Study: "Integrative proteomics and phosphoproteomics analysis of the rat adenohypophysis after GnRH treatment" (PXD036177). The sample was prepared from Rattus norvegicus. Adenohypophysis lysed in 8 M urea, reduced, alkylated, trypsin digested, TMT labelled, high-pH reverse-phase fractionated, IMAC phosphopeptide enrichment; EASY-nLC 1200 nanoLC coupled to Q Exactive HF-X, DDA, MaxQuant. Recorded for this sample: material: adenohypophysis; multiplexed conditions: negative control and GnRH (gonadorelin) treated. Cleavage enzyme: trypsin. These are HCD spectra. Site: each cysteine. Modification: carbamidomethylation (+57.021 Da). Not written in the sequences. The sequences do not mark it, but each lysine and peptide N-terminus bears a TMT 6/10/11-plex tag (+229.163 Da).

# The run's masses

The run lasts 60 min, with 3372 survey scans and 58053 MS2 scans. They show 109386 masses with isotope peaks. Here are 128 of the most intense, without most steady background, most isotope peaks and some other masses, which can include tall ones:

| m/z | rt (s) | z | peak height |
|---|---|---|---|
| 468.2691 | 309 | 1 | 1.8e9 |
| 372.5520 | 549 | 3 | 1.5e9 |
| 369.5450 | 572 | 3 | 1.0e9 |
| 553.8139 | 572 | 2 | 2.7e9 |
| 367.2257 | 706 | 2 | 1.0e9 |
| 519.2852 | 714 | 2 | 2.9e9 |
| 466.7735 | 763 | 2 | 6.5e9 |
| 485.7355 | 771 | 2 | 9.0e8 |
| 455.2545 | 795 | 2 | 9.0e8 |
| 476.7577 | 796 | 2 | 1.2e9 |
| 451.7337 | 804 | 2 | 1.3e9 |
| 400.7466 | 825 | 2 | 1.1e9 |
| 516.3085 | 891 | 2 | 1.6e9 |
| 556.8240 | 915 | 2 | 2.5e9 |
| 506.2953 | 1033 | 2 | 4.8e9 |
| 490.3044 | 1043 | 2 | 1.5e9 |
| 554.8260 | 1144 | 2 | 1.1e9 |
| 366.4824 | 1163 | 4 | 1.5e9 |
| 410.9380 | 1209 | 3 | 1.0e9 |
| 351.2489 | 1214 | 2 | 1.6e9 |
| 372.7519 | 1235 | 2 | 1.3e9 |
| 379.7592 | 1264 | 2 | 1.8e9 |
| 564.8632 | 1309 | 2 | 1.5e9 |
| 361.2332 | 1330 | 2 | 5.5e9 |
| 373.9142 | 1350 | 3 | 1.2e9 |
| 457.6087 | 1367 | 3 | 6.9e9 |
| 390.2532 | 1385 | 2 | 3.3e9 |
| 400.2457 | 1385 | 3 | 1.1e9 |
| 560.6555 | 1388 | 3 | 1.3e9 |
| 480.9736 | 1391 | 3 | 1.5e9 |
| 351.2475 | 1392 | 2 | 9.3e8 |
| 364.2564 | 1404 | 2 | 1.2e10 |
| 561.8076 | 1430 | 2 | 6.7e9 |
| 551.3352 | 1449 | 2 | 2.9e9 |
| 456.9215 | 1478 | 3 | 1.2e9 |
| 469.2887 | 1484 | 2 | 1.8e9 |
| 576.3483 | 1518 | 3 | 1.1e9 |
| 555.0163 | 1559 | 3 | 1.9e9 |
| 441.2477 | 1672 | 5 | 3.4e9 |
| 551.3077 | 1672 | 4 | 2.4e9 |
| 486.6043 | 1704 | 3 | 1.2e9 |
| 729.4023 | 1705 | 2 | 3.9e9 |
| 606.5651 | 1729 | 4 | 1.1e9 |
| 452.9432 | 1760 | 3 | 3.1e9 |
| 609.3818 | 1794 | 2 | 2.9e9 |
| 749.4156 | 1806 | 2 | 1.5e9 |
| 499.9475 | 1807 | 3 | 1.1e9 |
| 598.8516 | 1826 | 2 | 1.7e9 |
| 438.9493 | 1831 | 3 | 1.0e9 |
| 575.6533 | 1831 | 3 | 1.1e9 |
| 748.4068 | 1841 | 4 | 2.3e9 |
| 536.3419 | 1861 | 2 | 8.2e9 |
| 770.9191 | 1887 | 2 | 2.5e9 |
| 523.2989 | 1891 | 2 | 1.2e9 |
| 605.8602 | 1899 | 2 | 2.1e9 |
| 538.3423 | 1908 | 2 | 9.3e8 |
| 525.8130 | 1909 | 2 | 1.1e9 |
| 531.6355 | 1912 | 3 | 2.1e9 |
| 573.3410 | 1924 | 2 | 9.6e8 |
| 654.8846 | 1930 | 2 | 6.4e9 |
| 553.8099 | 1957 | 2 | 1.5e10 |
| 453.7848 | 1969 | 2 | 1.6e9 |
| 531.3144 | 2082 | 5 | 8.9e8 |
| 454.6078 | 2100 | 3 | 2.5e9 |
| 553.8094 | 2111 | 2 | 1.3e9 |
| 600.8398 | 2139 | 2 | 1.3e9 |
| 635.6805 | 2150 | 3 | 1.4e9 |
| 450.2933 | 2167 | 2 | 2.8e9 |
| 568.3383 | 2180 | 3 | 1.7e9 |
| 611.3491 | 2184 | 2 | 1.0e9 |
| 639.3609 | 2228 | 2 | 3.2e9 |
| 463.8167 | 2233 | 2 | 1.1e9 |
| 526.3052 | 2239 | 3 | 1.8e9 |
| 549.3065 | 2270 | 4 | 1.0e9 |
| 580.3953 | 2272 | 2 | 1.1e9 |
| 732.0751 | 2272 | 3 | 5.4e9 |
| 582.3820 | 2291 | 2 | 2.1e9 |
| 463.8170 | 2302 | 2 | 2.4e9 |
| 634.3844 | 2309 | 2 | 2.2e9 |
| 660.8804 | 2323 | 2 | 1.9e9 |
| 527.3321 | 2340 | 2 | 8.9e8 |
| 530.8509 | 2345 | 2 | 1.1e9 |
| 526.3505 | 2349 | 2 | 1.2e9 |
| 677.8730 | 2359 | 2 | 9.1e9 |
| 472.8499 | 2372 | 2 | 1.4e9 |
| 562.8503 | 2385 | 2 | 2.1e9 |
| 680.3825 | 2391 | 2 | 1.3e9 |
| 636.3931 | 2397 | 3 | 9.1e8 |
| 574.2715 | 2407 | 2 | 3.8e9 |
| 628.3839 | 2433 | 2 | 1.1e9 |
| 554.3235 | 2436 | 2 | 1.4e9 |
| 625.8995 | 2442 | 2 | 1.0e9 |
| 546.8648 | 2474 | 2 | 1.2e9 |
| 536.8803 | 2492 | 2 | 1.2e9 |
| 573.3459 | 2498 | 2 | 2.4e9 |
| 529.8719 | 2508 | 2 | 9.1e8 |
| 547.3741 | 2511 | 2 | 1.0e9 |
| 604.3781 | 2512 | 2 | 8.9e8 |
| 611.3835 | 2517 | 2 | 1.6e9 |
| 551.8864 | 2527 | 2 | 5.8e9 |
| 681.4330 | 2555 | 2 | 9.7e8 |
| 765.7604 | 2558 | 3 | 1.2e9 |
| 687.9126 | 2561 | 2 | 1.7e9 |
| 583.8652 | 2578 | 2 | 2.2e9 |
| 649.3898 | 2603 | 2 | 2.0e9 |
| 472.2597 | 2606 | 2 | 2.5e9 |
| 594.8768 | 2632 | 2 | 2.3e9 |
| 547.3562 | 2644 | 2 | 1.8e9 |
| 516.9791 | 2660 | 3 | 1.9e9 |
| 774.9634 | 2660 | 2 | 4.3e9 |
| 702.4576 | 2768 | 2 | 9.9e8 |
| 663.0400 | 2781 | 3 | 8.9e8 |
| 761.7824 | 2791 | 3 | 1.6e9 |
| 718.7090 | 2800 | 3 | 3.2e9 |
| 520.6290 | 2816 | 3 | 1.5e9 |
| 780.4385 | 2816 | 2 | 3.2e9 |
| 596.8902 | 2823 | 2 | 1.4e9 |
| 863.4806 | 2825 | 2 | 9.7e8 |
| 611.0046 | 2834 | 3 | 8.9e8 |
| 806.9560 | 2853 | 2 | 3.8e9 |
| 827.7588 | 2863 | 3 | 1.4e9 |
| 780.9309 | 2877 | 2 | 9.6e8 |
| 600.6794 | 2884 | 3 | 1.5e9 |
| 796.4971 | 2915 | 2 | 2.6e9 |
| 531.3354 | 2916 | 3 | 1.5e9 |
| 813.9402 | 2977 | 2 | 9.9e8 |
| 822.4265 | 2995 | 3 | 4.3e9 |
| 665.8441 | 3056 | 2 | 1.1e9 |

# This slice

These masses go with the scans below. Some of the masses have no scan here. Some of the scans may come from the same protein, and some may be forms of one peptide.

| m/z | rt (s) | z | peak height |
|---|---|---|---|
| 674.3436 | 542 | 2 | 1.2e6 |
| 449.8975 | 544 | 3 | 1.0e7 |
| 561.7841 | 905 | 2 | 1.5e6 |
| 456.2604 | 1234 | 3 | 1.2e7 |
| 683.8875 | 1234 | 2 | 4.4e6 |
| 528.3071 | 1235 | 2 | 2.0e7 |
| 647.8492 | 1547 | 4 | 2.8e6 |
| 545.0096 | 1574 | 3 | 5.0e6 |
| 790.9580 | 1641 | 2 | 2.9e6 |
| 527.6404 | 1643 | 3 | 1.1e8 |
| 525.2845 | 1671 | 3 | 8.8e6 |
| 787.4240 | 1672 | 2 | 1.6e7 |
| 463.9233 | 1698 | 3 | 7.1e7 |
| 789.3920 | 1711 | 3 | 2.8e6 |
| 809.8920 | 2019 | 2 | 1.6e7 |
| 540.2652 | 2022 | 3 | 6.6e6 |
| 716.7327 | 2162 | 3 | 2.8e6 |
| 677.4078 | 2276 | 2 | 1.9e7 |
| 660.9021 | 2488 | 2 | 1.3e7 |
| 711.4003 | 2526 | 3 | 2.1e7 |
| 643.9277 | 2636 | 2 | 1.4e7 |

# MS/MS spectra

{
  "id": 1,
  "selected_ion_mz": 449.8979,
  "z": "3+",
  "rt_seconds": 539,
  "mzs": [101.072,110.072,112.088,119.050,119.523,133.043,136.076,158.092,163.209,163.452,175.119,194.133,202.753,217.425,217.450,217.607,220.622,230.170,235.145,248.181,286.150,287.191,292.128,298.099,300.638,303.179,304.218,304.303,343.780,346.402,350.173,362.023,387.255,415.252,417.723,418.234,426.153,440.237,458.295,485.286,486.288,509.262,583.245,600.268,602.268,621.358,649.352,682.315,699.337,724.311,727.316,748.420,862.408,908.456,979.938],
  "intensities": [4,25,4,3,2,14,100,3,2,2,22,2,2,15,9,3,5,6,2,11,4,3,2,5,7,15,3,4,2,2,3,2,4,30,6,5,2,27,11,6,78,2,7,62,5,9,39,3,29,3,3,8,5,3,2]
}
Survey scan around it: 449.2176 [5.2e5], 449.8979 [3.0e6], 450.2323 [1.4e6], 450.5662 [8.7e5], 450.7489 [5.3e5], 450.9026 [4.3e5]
Assigned peaks:
175.119: y1
303.179: y2
440.237: y3
220.622: y3^2
600.268: y4
300.638: y4^2
699.337: y5
350.173: y5^2
862.408: y6
287.191: b1
415.252: b2
486.288: b3
649.352: b4
748.420: b5
908.456: b6
158.092: y1-NH3
286.150: y2-NH3
583.245: y4-NH3
292.128: y4-NH3^2
682.315: y5-NH3
387.255: a2
458.295: a3
621.358: a4
298.099: int CH
426.153: int CHQ
101.072: immonium Q
110.072: immonium H
112.088: immonium R-NH3
133.043: immonium C(cam)
136.076: immonium Y
230.170: whole tag
Putative peptide: GQAYVCHQR, probability 99%
Source protein: Glutamine--tRNA ligase (Qars1, Q66H61)

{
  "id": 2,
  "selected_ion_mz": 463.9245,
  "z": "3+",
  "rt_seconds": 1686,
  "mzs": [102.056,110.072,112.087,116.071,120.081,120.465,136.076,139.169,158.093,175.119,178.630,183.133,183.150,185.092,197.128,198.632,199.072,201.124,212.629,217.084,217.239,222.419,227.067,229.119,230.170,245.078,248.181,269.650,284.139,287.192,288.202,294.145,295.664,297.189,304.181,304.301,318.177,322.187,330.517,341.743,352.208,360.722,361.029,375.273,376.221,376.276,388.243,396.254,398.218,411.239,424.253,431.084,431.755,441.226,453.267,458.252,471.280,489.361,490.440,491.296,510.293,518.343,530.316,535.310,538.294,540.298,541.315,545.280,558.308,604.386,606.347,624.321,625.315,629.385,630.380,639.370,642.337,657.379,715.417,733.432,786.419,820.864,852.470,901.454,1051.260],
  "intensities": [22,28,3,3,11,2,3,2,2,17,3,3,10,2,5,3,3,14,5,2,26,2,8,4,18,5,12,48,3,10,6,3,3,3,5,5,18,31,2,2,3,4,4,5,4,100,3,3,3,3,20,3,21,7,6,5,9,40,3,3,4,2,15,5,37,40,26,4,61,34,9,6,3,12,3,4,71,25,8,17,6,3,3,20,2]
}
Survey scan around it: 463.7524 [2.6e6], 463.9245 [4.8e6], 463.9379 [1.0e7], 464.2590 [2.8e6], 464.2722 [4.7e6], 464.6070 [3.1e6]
Assigned peaks:
175.119: y1
458.252: y3
545.280: y4
642.337: y5
852.470: y7
287.192: b1
424.253: b2
212.629: b2^2
538.294: b3
269.650: b3^2
318.177: b4^2
158.093: y1-NH3
441.226: y3-NH3
624.321: y5-H2O
625.315: y5-NH3
396.254: a2
110.072: immonium H
112.087: immonium R-NH3
230.170: whole tag
Putative peptide: GHNPLPSPWR, probability 99%
Source protein: Glutamine--tRNA ligase (Qars1, Q66H61)
Probable co-eluting peptide: GPSSVEDIK [z=3] - y1 376.276, b3 471.280, y2 489.361, b4 558.308, y3 604.386, b5 657.379, y4 733.432, b6 786.419

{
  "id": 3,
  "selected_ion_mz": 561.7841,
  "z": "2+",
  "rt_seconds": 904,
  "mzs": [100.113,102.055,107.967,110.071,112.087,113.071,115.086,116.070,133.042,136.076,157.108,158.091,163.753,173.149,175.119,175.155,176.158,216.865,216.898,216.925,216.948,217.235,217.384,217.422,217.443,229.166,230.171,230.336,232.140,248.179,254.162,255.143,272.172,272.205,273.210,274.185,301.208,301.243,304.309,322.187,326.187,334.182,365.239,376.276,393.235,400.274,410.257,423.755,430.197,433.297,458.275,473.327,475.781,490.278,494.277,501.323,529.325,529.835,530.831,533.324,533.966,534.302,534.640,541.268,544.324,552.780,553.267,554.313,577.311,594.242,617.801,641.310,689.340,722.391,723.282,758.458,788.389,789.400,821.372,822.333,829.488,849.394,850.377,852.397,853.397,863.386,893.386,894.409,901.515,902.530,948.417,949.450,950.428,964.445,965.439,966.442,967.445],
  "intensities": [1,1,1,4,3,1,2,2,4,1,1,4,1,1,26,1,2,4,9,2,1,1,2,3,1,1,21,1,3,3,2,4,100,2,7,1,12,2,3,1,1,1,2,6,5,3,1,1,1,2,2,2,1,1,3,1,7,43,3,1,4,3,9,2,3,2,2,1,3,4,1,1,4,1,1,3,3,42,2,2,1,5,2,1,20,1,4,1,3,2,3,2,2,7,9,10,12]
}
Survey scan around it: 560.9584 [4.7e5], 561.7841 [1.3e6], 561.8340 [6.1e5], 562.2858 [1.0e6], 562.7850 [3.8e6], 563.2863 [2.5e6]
Assigned peaks:
175.119: y1
274.185: y2
594.242: y4
723.282: y5
301.208: b1
400.274: b2
529.325: b3
689.340: b4
849.394: b5
157.108: y1-H2O
158.091: y1-NH3
273.210: a1
501.323: a3
552.780: parent-H2O^2
553.267: parent-NH3^2
102.055: immonium E
112.087: immonium R-NH3
133.042: immonium C(cam)
230.171: whole tag
Putative peptide: AVECCVR, probability 99%
Source protein: Amyloid protein-binding protein 2 (Appbp2, A5HK05)

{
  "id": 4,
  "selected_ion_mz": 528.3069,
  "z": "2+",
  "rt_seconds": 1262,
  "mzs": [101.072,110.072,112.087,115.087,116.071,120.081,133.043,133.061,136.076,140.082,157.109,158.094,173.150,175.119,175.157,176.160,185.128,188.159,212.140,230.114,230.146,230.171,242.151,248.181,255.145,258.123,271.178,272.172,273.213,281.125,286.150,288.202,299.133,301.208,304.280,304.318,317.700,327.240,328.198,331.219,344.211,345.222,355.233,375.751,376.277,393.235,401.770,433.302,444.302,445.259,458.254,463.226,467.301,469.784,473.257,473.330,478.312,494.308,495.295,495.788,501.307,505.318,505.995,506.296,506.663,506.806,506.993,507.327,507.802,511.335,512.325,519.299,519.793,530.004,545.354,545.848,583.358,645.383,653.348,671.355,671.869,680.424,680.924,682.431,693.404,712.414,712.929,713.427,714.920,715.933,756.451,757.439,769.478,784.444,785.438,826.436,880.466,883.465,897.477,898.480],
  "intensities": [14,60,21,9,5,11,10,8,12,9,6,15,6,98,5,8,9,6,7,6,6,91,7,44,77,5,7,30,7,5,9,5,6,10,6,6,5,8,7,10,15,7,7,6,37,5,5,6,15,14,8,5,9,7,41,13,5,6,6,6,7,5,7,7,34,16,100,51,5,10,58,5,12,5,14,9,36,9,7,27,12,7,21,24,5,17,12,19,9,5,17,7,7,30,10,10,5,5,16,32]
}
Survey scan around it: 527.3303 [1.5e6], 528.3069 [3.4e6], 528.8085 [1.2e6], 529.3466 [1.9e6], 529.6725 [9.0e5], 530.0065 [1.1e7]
Assigned peaks:
175.119: y1
272.172: y2
583.358: y5
344.211: b1
473.257: b2
671.355: b4
784.444: b5
157.109: y1-H2O
158.094: y1-NH3
255.145: y2-NH3
653.348: b4-H2O
445.259: a2
756.451: a5
519.299: parent-H2O^2
519.793: parent-NH3^2
112.087: immonium R-NH3
230.171: whole tag
Putative peptide: NEPTLPR, probability 90%
Source protein: Rho GTPase activating protein 36 (Arhgap36, A0A1W2Q6M1)

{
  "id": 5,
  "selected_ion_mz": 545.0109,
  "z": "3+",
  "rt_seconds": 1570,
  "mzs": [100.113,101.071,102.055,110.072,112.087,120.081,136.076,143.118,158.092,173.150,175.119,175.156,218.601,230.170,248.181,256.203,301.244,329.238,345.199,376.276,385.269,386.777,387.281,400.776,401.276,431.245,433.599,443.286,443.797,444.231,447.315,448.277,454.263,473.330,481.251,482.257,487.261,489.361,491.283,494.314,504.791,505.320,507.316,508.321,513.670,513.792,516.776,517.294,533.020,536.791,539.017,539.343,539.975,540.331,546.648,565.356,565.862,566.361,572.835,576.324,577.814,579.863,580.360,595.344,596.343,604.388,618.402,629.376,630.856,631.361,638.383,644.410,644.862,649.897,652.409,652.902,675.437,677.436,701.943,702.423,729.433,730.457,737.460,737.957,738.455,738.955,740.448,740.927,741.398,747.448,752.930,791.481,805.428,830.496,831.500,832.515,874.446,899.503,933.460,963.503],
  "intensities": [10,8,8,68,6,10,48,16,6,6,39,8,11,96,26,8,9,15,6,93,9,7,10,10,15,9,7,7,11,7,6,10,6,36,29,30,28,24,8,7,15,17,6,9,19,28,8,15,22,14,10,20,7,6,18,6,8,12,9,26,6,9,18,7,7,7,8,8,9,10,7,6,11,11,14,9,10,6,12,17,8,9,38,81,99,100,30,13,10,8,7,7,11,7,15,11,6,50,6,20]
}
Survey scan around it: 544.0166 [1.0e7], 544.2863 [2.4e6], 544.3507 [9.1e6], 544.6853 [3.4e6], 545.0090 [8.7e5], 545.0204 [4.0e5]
Assigned peaks:
376.276: y1
489.361: y2
618.402: y3
747.448: y4
652.902: y7^2
329.238: b1
443.797: b4^2
508.321: b5^2
572.835: b6^2
629.376: b7^2
729.433: y4-H2O
301.244: a1
539.343: parent-NH3^3
102.055: immonium E
230.170: whole tag
Putative peptide: VKAEEELK, probability 90%
Source protein: UPF2, regulator of nonsense mediated mRNA decay (Upf2, A0ABK0L3P4)

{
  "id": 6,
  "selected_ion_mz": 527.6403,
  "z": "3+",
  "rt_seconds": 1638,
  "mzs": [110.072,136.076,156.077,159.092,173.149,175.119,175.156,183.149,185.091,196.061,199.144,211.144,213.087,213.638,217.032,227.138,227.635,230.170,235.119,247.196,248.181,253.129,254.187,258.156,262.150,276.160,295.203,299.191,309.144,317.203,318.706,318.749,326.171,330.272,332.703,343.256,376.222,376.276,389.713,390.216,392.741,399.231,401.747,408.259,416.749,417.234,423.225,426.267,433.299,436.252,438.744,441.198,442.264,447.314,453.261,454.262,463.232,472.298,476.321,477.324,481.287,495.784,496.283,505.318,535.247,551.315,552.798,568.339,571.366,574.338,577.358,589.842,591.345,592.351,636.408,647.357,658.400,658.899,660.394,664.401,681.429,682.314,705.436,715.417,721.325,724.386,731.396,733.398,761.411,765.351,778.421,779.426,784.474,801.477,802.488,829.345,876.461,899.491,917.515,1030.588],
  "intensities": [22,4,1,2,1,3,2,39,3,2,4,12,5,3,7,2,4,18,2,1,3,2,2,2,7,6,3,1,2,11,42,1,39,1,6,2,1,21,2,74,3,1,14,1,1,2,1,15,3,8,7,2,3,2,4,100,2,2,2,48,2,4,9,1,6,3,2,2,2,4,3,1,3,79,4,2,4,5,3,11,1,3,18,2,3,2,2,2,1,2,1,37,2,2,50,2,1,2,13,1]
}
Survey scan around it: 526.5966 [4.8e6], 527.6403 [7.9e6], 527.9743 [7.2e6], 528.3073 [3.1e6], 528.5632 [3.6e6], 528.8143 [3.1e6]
Assigned peaks:
376.276: y1
477.324: y2
592.351: y3
705.436: y4
802.488: y5
401.747: y5^2
917.515: y6
317.203: b1
454.262: b2
227.635: b2^2
551.315: b3
276.160: b3^2
664.401: b4
332.703: b4^2
779.426: b5
390.216: b5^2
438.744: b6^2
552.798: b8^2
574.338: y3-H2O
784.474: y5-H2O
392.741: y5-H2O^2
436.252: b2-H2O
761.411: b5-H2O
426.267: a2
636.408: a4
183.149: int PL-CO
185.091: int DP-CO
211.144: int PL
213.087: int DP
235.119: int HP
326.171: int PLD
423.225: int PLDP
441.198: int DPID
463.232: int HPLD
110.072: immonium H
230.170: whole tag
Putative peptide: SHPLDPIDTK, probability 99%
Source protein: Glutamine--tRNA ligase (Qars1, Q66H61)
Probable co-eluting peptide: IYAM[Oxidation]HWGTDSR [z=3] - y1 175.119, y2 262.150, y5 535.247, b3 577.358, y6 721.325, b4 724.386

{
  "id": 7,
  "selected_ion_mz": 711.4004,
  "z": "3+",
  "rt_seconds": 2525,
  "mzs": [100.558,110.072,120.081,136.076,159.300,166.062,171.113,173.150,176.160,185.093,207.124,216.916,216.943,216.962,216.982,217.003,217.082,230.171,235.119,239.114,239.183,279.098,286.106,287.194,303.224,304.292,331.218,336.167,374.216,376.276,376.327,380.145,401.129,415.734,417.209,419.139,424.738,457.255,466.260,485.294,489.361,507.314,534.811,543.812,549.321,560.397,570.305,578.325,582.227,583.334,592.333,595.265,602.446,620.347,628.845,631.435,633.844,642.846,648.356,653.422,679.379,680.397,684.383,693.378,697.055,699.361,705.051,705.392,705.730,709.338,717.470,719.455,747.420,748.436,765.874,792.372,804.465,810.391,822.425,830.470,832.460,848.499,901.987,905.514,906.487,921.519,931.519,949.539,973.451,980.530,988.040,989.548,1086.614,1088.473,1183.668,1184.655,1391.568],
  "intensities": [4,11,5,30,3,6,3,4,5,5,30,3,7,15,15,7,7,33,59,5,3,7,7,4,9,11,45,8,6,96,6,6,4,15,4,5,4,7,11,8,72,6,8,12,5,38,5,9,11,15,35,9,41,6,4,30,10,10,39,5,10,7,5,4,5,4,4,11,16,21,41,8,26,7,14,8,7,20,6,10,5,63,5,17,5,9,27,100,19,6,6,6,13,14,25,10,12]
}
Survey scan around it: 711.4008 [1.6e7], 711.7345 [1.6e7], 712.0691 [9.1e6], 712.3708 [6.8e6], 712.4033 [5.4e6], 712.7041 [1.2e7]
Assigned peaks:
376.276: y1
489.361: y2
602.446: y3
717.470: y4
848.499: y5
1086.614: y7
543.812: y7^2
1183.668: y8
592.333: y8^2
693.378: y10^2
331.218: b1
485.294: b3
648.356: b4
747.420: b5
642.846: b10^2
765.874: b12^2
822.425: b13^2
534.811: y7-H2O^2
583.334: y8-H2O^2
684.383: y10-H2O^2
830.470: b6-H2O
931.519: b7-H2O
633.844: b10-H2O^2
699.361: b11-H2O^2
303.224: a1
705.392: parent-H2O^3
705.730: parent-NH3^3
207.124: int PH-CO
235.119: int PH
239.114: int HT
336.167: int TPH
110.072: immonium H
136.076: immonium Y
230.171: whole tag
Putative peptide: TPGYVTTPHTMDLLK, probability 99%
Source protein: Glutamine--tRNA ligase (Qars1, Q66H61)
Probable co-eluting peptide: SDGGYTYDTSDLAAIK [z=3] - y3 560.397, y4 631.435, b5 709.338, b7 973.451, b8 1088.473

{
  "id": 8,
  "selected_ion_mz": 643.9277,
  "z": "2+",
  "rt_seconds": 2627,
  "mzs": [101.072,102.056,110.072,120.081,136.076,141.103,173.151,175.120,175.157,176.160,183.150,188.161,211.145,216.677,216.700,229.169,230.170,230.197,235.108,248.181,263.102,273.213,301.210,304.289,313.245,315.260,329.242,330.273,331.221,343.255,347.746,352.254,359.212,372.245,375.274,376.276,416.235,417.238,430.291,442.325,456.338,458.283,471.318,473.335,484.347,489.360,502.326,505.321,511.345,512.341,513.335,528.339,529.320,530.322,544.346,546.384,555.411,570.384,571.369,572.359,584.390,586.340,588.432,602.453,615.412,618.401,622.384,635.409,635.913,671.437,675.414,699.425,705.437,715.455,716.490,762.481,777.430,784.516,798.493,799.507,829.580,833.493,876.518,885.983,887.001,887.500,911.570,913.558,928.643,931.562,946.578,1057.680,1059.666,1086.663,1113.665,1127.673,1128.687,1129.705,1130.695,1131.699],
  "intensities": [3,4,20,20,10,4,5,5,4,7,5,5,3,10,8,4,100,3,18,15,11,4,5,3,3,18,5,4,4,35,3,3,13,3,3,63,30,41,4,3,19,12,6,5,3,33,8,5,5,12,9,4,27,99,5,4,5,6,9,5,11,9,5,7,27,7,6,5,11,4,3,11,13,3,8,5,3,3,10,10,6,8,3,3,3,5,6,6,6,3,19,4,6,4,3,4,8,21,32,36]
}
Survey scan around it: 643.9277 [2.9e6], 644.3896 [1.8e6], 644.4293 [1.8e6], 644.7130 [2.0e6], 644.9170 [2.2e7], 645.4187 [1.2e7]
Assigned peaks:
376.276: y1
489.360: y2
588.432: y3
716.490: y4
829.580: y5
928.643: y6
359.212: b1
458.283: b2
571.369: b3
699.425: b4
798.493: b5
911.570: b6
331.221: a1
430.291: a2
635.409: parent-NH3^2
101.072: immonium Q
102.056: immonium E
230.170: whole tag
Putative peptide: EVLQVLK, probability 99%
Source protein: m-AAA protease-interacting protein 1, mitochondrial (Maip1, Q6AY04)

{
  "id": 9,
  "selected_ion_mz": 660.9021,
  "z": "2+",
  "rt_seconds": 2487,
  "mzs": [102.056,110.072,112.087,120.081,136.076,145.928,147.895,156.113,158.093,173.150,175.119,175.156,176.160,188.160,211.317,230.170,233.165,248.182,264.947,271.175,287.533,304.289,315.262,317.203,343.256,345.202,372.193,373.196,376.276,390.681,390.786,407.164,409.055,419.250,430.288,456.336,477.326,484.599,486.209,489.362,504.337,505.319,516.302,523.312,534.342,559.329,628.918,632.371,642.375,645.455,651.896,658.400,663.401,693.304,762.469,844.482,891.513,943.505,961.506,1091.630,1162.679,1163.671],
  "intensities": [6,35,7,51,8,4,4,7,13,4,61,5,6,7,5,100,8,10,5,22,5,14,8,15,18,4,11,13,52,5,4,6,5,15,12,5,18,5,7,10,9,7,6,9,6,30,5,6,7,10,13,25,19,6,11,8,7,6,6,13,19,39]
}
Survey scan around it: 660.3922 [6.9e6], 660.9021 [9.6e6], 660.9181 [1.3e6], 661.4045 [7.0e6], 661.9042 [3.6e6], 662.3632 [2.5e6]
Assigned peaks:
376.276: y1
477.326: y2
663.401: y3
762.469: y4
891.513: y5
317.203: b1
430.288: b2
559.329: b3
658.400: b4
844.482: b5
651.896: parent-H2O^2
102.056: immonium E
230.170: whole tag
Putative peptide: SLEVWTK, probability 99%
Source protein: UPF2, regulator of nonsense mediated mRNA decay (Upf2, A0ABK0L3P4)

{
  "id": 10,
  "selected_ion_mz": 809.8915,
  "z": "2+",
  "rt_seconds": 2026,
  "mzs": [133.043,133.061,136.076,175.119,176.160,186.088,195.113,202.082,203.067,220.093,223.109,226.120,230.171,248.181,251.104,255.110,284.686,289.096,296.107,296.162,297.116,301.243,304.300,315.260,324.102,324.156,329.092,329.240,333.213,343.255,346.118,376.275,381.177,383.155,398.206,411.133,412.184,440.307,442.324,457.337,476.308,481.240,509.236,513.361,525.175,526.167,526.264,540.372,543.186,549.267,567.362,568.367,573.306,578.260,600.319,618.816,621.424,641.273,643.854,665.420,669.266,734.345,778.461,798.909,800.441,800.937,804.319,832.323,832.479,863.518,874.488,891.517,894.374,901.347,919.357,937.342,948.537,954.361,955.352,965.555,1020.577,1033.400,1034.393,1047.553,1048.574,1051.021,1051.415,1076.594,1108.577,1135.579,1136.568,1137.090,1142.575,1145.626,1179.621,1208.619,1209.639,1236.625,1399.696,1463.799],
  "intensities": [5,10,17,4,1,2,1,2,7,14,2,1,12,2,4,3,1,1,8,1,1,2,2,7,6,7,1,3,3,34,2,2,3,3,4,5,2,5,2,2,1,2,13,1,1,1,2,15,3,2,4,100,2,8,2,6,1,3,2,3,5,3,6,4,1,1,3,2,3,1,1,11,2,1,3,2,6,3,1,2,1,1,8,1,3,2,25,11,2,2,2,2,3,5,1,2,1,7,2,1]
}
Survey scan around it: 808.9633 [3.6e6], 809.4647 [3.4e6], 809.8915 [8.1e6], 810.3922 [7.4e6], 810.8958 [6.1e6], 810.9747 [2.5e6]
Assigned peaks:
133.061: y1
220.093: y2
383.155: y3
543.186: y4
954.361: y8
1051.415: y9
343.255: b1
440.307: b2
568.367: b3
665.420: b4
891.517: b6
948.537: b7
1076.594: b8
1236.625: b9
1399.696: b10
202.082: y2-H2O
203.067: y2-NH3
525.175: y4-H2O
526.167: y4-NH3
937.342: y8-NH3
1033.400: y9-H2O
1034.393: y9-NH3
874.488: b6-NH3
315.260: a1
540.372: a3
863.518: a6
186.088: int GQ
195.113: int PP
223.109: int YS-CO
226.120: int PQ
251.104: int YS
289.096: int QC
296.107: int CY-CO
324.102: int CY
324.156: int PPE
346.118: int GQC
381.177: int PPEG
411.133: int CYS
412.184: int PEGQ
509.236: int PPEGQ
549.267: int PQPPE
669.266: int PPEGQC
133.043: immonium C(cam)
136.076: immonium Y
230.171: whole tag
Putative peptide: LPQPPEGQCYSN, probability 99%
Source protein: RCG32122, isoform CRA_a (rCG_32122, A6JXL0)

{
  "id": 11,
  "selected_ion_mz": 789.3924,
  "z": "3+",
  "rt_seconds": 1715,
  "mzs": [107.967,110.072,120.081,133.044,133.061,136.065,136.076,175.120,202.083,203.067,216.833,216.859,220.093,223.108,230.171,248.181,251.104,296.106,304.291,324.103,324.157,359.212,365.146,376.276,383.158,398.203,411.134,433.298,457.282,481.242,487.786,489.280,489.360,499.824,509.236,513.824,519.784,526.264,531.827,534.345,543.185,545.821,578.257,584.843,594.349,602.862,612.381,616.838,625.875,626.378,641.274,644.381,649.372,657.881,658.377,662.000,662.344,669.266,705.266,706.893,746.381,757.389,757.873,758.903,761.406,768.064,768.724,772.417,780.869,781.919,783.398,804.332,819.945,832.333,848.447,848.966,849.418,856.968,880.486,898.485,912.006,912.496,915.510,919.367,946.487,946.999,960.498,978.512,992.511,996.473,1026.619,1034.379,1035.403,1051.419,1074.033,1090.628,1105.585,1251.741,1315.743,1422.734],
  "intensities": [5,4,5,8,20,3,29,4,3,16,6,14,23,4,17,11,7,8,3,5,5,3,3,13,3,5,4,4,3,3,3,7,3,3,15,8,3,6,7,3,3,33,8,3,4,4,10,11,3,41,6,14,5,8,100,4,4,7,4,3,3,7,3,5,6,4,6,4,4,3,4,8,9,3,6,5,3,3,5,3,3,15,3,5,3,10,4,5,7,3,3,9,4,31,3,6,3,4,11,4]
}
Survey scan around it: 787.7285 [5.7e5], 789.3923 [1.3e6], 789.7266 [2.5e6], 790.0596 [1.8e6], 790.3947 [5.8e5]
Against scan 10, this peptide measures about 747.39 Da heavier. Shared peaks include that scan's y1, y2, y3, y4 and y9. Moved by the same mass: that scan's b1 to 1090.628 (b5 here), b3 to 1315.743 (b7 here).
Assigned peaks:
133.061: y1
220.093: y2
383.158: y3
543.185: y4
1051.419: y9
359.212: b1
489.280: b4^2
1090.628: b5
545.821: b5^2
594.349: b6^2
1315.743: b7
658.377: b7^2
706.893: b8^2
819.945: b10^2
848.447: b11^2
912.496: b12^2
992.511: b13^2
1074.033: b14^2
202.083: y2-H2O
203.067: y2-NH3
365.146: y3-H2O
1034.379: y9-NH3
1251.741: b7-CH4SO
649.372: b7-H2O^2
783.398: parent-H2O^3
223.108: int YS-CO
251.104: int YS
296.106: int CY-CO
324.103: int CY
324.157: int PPE
411.134: int CYS
509.236: int PPEGQ
669.266: int PPEGQC
133.044: immonium C(cam)
136.076: immonium Y
230.171: whole tag
Putative peptide: ENM[Oxidation]KLPQPPEGQCYSN, probability 99%
Source protein: RCG32122, isoform CRA_a (rCG_32122, A6JXL0)

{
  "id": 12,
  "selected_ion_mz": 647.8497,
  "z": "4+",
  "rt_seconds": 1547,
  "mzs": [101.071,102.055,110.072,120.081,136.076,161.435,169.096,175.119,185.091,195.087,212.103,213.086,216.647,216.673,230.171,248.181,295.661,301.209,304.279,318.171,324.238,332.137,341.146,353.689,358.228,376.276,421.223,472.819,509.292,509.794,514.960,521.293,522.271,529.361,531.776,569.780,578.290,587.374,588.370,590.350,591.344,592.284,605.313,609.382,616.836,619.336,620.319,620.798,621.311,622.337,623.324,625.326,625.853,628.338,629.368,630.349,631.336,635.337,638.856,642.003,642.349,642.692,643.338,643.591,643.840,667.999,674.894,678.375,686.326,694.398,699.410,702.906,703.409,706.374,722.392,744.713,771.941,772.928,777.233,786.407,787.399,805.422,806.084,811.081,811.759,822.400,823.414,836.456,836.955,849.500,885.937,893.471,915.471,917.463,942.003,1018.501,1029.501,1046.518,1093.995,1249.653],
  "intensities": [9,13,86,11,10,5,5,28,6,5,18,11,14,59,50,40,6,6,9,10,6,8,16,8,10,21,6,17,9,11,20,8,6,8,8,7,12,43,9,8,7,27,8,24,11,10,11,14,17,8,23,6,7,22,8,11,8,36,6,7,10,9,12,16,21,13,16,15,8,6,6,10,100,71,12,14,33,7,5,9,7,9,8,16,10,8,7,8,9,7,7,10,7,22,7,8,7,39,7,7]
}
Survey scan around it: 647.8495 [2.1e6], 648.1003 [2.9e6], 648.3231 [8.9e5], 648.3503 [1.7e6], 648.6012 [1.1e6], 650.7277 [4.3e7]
Assigned peaks:
376.276: y1
587.374: y3
472.819: y4^2
529.361: y5^2
609.382: y6^2
674.894: y7^2
703.409: y8^2
771.941: y9^2
514.960: y9^3
836.456: y10^2
893.471: y11^2
942.003: y12^2
628.338: y12^3
358.228: b1
521.293: b2
635.337: b3
706.374: b4
917.463: b6
1046.518: b7
592.284: b8^2
620.798: b9^2
686.326: b10^2
667.999: b13^3
786.407: b5-NH3
1029.501: b7-NH3
678.375: a4
643.338: parent-H2O^4
643.591: parent-NH3^4
169.096: int AP
195.087: int HG
212.103: int PN
341.146: int PNE
101.071: immonium Q
102.055: immonium E
110.072: immonium H
136.076: immonium Y
230.171: whole tag
643.840: parent-NH3^4 13C
836.955: y10^2 13C
Putative peptide: QYNAPNEHGMCIKPNK, probability 99%
Source protein: Growth factor receptor-bound protein 10 (Grb10, P0CE43)

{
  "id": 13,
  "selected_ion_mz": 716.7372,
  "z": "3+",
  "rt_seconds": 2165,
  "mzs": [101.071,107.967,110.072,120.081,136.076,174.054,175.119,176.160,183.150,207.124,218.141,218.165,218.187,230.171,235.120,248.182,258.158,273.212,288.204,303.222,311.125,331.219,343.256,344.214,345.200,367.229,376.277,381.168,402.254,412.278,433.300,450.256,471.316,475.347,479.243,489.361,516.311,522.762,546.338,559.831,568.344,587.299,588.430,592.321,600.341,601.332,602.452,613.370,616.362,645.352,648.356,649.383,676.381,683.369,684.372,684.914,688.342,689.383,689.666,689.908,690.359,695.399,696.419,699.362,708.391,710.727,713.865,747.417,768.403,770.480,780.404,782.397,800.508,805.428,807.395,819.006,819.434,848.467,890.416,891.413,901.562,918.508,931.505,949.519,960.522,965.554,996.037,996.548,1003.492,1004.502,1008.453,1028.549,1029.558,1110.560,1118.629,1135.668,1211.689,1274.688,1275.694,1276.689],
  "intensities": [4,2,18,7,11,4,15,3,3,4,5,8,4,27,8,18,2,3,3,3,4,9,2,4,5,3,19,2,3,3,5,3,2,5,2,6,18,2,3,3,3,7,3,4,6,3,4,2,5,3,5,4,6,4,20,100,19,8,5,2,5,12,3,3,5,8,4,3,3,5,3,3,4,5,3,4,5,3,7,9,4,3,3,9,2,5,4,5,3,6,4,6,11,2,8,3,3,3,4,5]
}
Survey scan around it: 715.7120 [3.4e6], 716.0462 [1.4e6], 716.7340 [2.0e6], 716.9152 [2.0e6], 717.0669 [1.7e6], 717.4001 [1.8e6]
Relative to scan 7, this peptide measures about 16.01 Da heavier. The peaks in common include scan 7's b1, b4, b5, y1, y2 and y3. Moved by the same mass, divided by the ion's charge: scan 7's y8^2 to 600.341.
Assigned peaks:
376.277: y1
489.361: y2
602.452: y3
965.554: y6
600.341: y8^2
331.219: b1
648.356: b4
747.417: b5
848.467: b6
949.519: b7
592.321: b9^2
800.508: y5-CH4SO
901.562: y6-CH4SO
1135.668: y8-CH4SO
931.505: b7-H2O
303.222: a1
695.399: parent-CH4SO^3
710.727: parent-H2O^3
110.072: immonium H
136.076: immonium Y
230.171: whole tag
Putative peptide: TPGYVTTPHTM[Oxidation]DLLK, probability 90%
Source protein: Glutamine--tRNA ligase (Qars1, Q66H61)

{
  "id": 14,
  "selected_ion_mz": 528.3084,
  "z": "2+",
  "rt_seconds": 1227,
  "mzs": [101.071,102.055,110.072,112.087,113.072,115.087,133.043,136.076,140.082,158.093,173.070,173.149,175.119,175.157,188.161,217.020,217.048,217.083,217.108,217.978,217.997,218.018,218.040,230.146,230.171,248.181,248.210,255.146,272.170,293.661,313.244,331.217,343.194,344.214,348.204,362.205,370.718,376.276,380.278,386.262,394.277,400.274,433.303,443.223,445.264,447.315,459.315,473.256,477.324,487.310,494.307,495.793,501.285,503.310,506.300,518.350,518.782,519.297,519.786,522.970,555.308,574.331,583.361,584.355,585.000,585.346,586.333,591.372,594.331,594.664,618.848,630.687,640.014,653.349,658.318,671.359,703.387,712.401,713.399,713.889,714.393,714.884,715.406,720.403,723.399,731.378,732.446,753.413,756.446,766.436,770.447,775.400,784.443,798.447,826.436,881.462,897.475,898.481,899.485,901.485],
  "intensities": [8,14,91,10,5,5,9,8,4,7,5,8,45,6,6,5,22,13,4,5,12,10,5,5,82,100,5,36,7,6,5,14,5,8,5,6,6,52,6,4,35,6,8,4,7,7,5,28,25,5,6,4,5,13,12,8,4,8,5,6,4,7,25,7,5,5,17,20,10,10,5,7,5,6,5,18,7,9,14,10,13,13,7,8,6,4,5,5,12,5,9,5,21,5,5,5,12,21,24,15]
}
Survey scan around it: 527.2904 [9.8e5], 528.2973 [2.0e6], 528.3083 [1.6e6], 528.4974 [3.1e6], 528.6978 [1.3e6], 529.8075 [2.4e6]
The same precursor as scan 4. Recurring here: scan 4's b1, b2, b4, b5, y1, y2 and y5.
Assigned peaks:
175.119: y1
272.170: y2
583.361: y5
712.401: y6
344.214: b1
473.256: b2
671.359: b4
784.443: b5
158.093: y1-NH3
255.146: y2-NH3
653.349: b4-H2O
766.436: b5-H2O
445.264: a2
756.446: a5
519.297: parent-H2O^2
519.786: parent-NH3^2
102.055: immonium E
112.087: immonium R-NH3
230.171: whole tag
Putative peptide: NEPTLPR, probability 95%
Source protein: Rho GTPase activating protein 36 (Arhgap36, A0A1W2Q6M1)

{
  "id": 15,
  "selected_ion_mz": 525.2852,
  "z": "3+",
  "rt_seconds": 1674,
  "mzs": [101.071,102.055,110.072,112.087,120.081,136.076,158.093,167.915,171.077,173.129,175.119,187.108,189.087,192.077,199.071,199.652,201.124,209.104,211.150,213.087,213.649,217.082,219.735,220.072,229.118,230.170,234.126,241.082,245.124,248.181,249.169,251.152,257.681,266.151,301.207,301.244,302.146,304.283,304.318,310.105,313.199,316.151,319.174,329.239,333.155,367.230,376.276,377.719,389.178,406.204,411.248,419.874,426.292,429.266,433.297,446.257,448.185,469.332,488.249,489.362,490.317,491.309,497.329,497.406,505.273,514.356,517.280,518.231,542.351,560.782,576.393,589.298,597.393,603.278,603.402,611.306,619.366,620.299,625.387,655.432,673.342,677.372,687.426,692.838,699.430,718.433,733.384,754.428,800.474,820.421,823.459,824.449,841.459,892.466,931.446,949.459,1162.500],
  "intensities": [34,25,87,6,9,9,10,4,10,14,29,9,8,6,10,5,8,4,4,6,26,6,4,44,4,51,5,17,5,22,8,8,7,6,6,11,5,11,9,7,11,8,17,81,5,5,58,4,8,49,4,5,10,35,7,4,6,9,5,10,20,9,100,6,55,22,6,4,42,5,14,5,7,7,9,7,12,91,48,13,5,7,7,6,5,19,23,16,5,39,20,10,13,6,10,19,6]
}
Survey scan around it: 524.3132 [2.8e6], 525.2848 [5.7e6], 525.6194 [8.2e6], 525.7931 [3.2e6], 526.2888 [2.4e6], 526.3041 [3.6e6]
Assigned peaks:
175.119: y1
319.174: y3
406.204: y4
505.273: y5
620.299: y6
733.384: y7
820.421: y8
949.459: y9
329.239: b1
426.292: b2
497.329: b3
625.387: b4
754.428: b5
841.459: b6
158.093: y1-NH3
245.124: y2-NH3
302.146: y3-NH3
389.178: y4-NH3
488.249: y5-NH3
603.278: y6-NH3
931.446: y9-H2O
823.459: b6-H2O
301.244: a1
469.332: a3
597.393: a4
173.129: int SL-CO
187.108: int VS
189.087: int ES-CO
199.071: int ES-H2O
201.124: int SL
217.082: int ES
229.118: int LD
316.151: int SLD
101.071: immonium Q
102.055: immonium E
112.087: immonium R-NH3
230.170: whole tag
Putative peptide: VPAQESLDVSGSR, probability 99%
Source protein: Cyclin-dependent kinase inhibitor 1B (Cdkn1b, A0ABK0LCD0)

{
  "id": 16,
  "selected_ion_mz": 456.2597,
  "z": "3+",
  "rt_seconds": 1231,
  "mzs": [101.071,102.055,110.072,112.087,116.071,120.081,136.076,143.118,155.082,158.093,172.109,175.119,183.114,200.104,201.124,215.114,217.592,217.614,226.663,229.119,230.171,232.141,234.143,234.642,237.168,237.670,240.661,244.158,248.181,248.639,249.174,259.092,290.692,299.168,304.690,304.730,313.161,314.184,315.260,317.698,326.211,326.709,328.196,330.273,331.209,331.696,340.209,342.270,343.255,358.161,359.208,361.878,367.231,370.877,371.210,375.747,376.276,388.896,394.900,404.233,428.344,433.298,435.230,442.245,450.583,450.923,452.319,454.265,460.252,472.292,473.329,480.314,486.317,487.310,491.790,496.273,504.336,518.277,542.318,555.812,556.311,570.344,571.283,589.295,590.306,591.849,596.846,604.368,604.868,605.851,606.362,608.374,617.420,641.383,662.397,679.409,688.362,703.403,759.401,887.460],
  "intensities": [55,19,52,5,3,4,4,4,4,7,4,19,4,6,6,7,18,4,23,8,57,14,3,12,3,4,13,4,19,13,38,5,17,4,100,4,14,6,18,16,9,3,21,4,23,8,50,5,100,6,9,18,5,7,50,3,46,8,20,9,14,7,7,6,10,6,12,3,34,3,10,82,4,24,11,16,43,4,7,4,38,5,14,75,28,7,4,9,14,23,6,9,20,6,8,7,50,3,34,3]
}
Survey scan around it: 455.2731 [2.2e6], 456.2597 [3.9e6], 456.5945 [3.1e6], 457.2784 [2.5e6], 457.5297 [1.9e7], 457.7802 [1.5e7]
Assigned peaks:
175.119: y1
232.141: y2
331.209: y3
460.252: y4
589.295: y5
688.362: y6
759.401: y7
887.460: y8
343.255: b1
480.314: b2
240.661: b2^2
608.374: b3
304.690: b3^2
679.409: b4
340.209: b4^2
454.265: b6^2
158.093: y1-NH3
215.114: y2-NH3
314.184: y3-NH3
442.245: y4-H2O
571.283: y5-H2O
435.230: y8-H2O^2
331.696: b4-NH3^2
315.260: a1
452.319: a2
450.583: parent-NH3^3
172.109: int QA-CO
200.104: int QA
201.124: int VE-CO
229.119: int VE
259.092: int EE
358.161: int VEE
101.071: immonium Q
102.055: immonium E
110.072: immonium H
112.087: immonium R-NH3
230.171: whole tag
Putative peptide: LHQAVEEVGR, probability 99%
Source protein: Serine/threonine-protein kinase RIO2 (Riok2, A6KB61)

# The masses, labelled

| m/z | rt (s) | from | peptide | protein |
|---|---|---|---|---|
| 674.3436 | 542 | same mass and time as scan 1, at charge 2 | GQAYVCHQR | Qars1 |
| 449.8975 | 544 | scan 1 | GQAYVCHQR | Qars1 |
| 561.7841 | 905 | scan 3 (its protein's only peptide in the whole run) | AVECCVR | Appbp2 (rests on one peptide) |
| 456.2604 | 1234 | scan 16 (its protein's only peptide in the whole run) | LHQAVEEVGR | Riok2 (rests on one peptide) |
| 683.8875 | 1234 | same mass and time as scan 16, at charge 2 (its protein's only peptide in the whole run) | LHQAVEEVGR | Riok2 (rests on one peptide) |
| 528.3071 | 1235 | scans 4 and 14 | NEPTLPR | Arhgap36 |
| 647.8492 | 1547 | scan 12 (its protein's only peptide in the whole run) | QYNAPNEHGMCIKPNK | Grb10 (rests on one peptide) |
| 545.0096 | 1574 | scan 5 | VKAEEELK | Upf2 |
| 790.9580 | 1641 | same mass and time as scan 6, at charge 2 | SHPLDPIDTK | Qars1 |
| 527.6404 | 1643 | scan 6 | SHPLDPIDTK | Qars1 |
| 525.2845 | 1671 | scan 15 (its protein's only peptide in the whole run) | VPAQESLDVSGSR | Cdkn1b (rests on one peptide) |
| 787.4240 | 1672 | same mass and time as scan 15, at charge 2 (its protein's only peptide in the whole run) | VPAQESLDVSGSR | Cdkn1b (rests on one peptide) |
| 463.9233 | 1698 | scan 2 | GHNPLPSPWR | Qars1 |
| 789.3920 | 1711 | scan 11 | ENM[Oxidation]KLPQPPEGQCYSN | RCG32122, isoform CRA_a (A6JXL0) |
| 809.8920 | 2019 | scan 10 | LPQPPEGQCYSN | RCG32122, isoform CRA_a (A6JXL0) |
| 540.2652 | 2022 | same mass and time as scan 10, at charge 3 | LPQPPEGQCYSN | RCG32122, isoform CRA_a (A6JXL0) |
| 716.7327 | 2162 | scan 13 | TPGYVTTPHTM[Oxidation]DLLK | Qars1 |
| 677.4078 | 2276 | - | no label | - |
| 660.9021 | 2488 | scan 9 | SLEVWTK | Upf2 |
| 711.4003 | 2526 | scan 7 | TPGYVTTPHTMDLLK | Qars1 |
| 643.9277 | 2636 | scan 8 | EVLQVLK | Maip1 |

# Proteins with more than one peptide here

- Scans 1, 2, 6, 7 and 13: 4 peptides of Glutamine--tRNA ligase (Qars1, Q66H61). These scans cover residues 96-105, 240-254, 353-361 and 367-376 of its 775 residues.
- Scans 5 and 9: 2 peptides of UPF2, regulator of nonsense mediated mRNA decay (Upf2, A0ABK0L3P4). These scans cover residues 88-95 and 964-970 of its 1277 residues.
- Scans 10 and 11: 2 peptides of RCG32122, isoform CRA_a (rCG_32122, A6JXL0). These scans cover residues 292-307 of its 307 residues.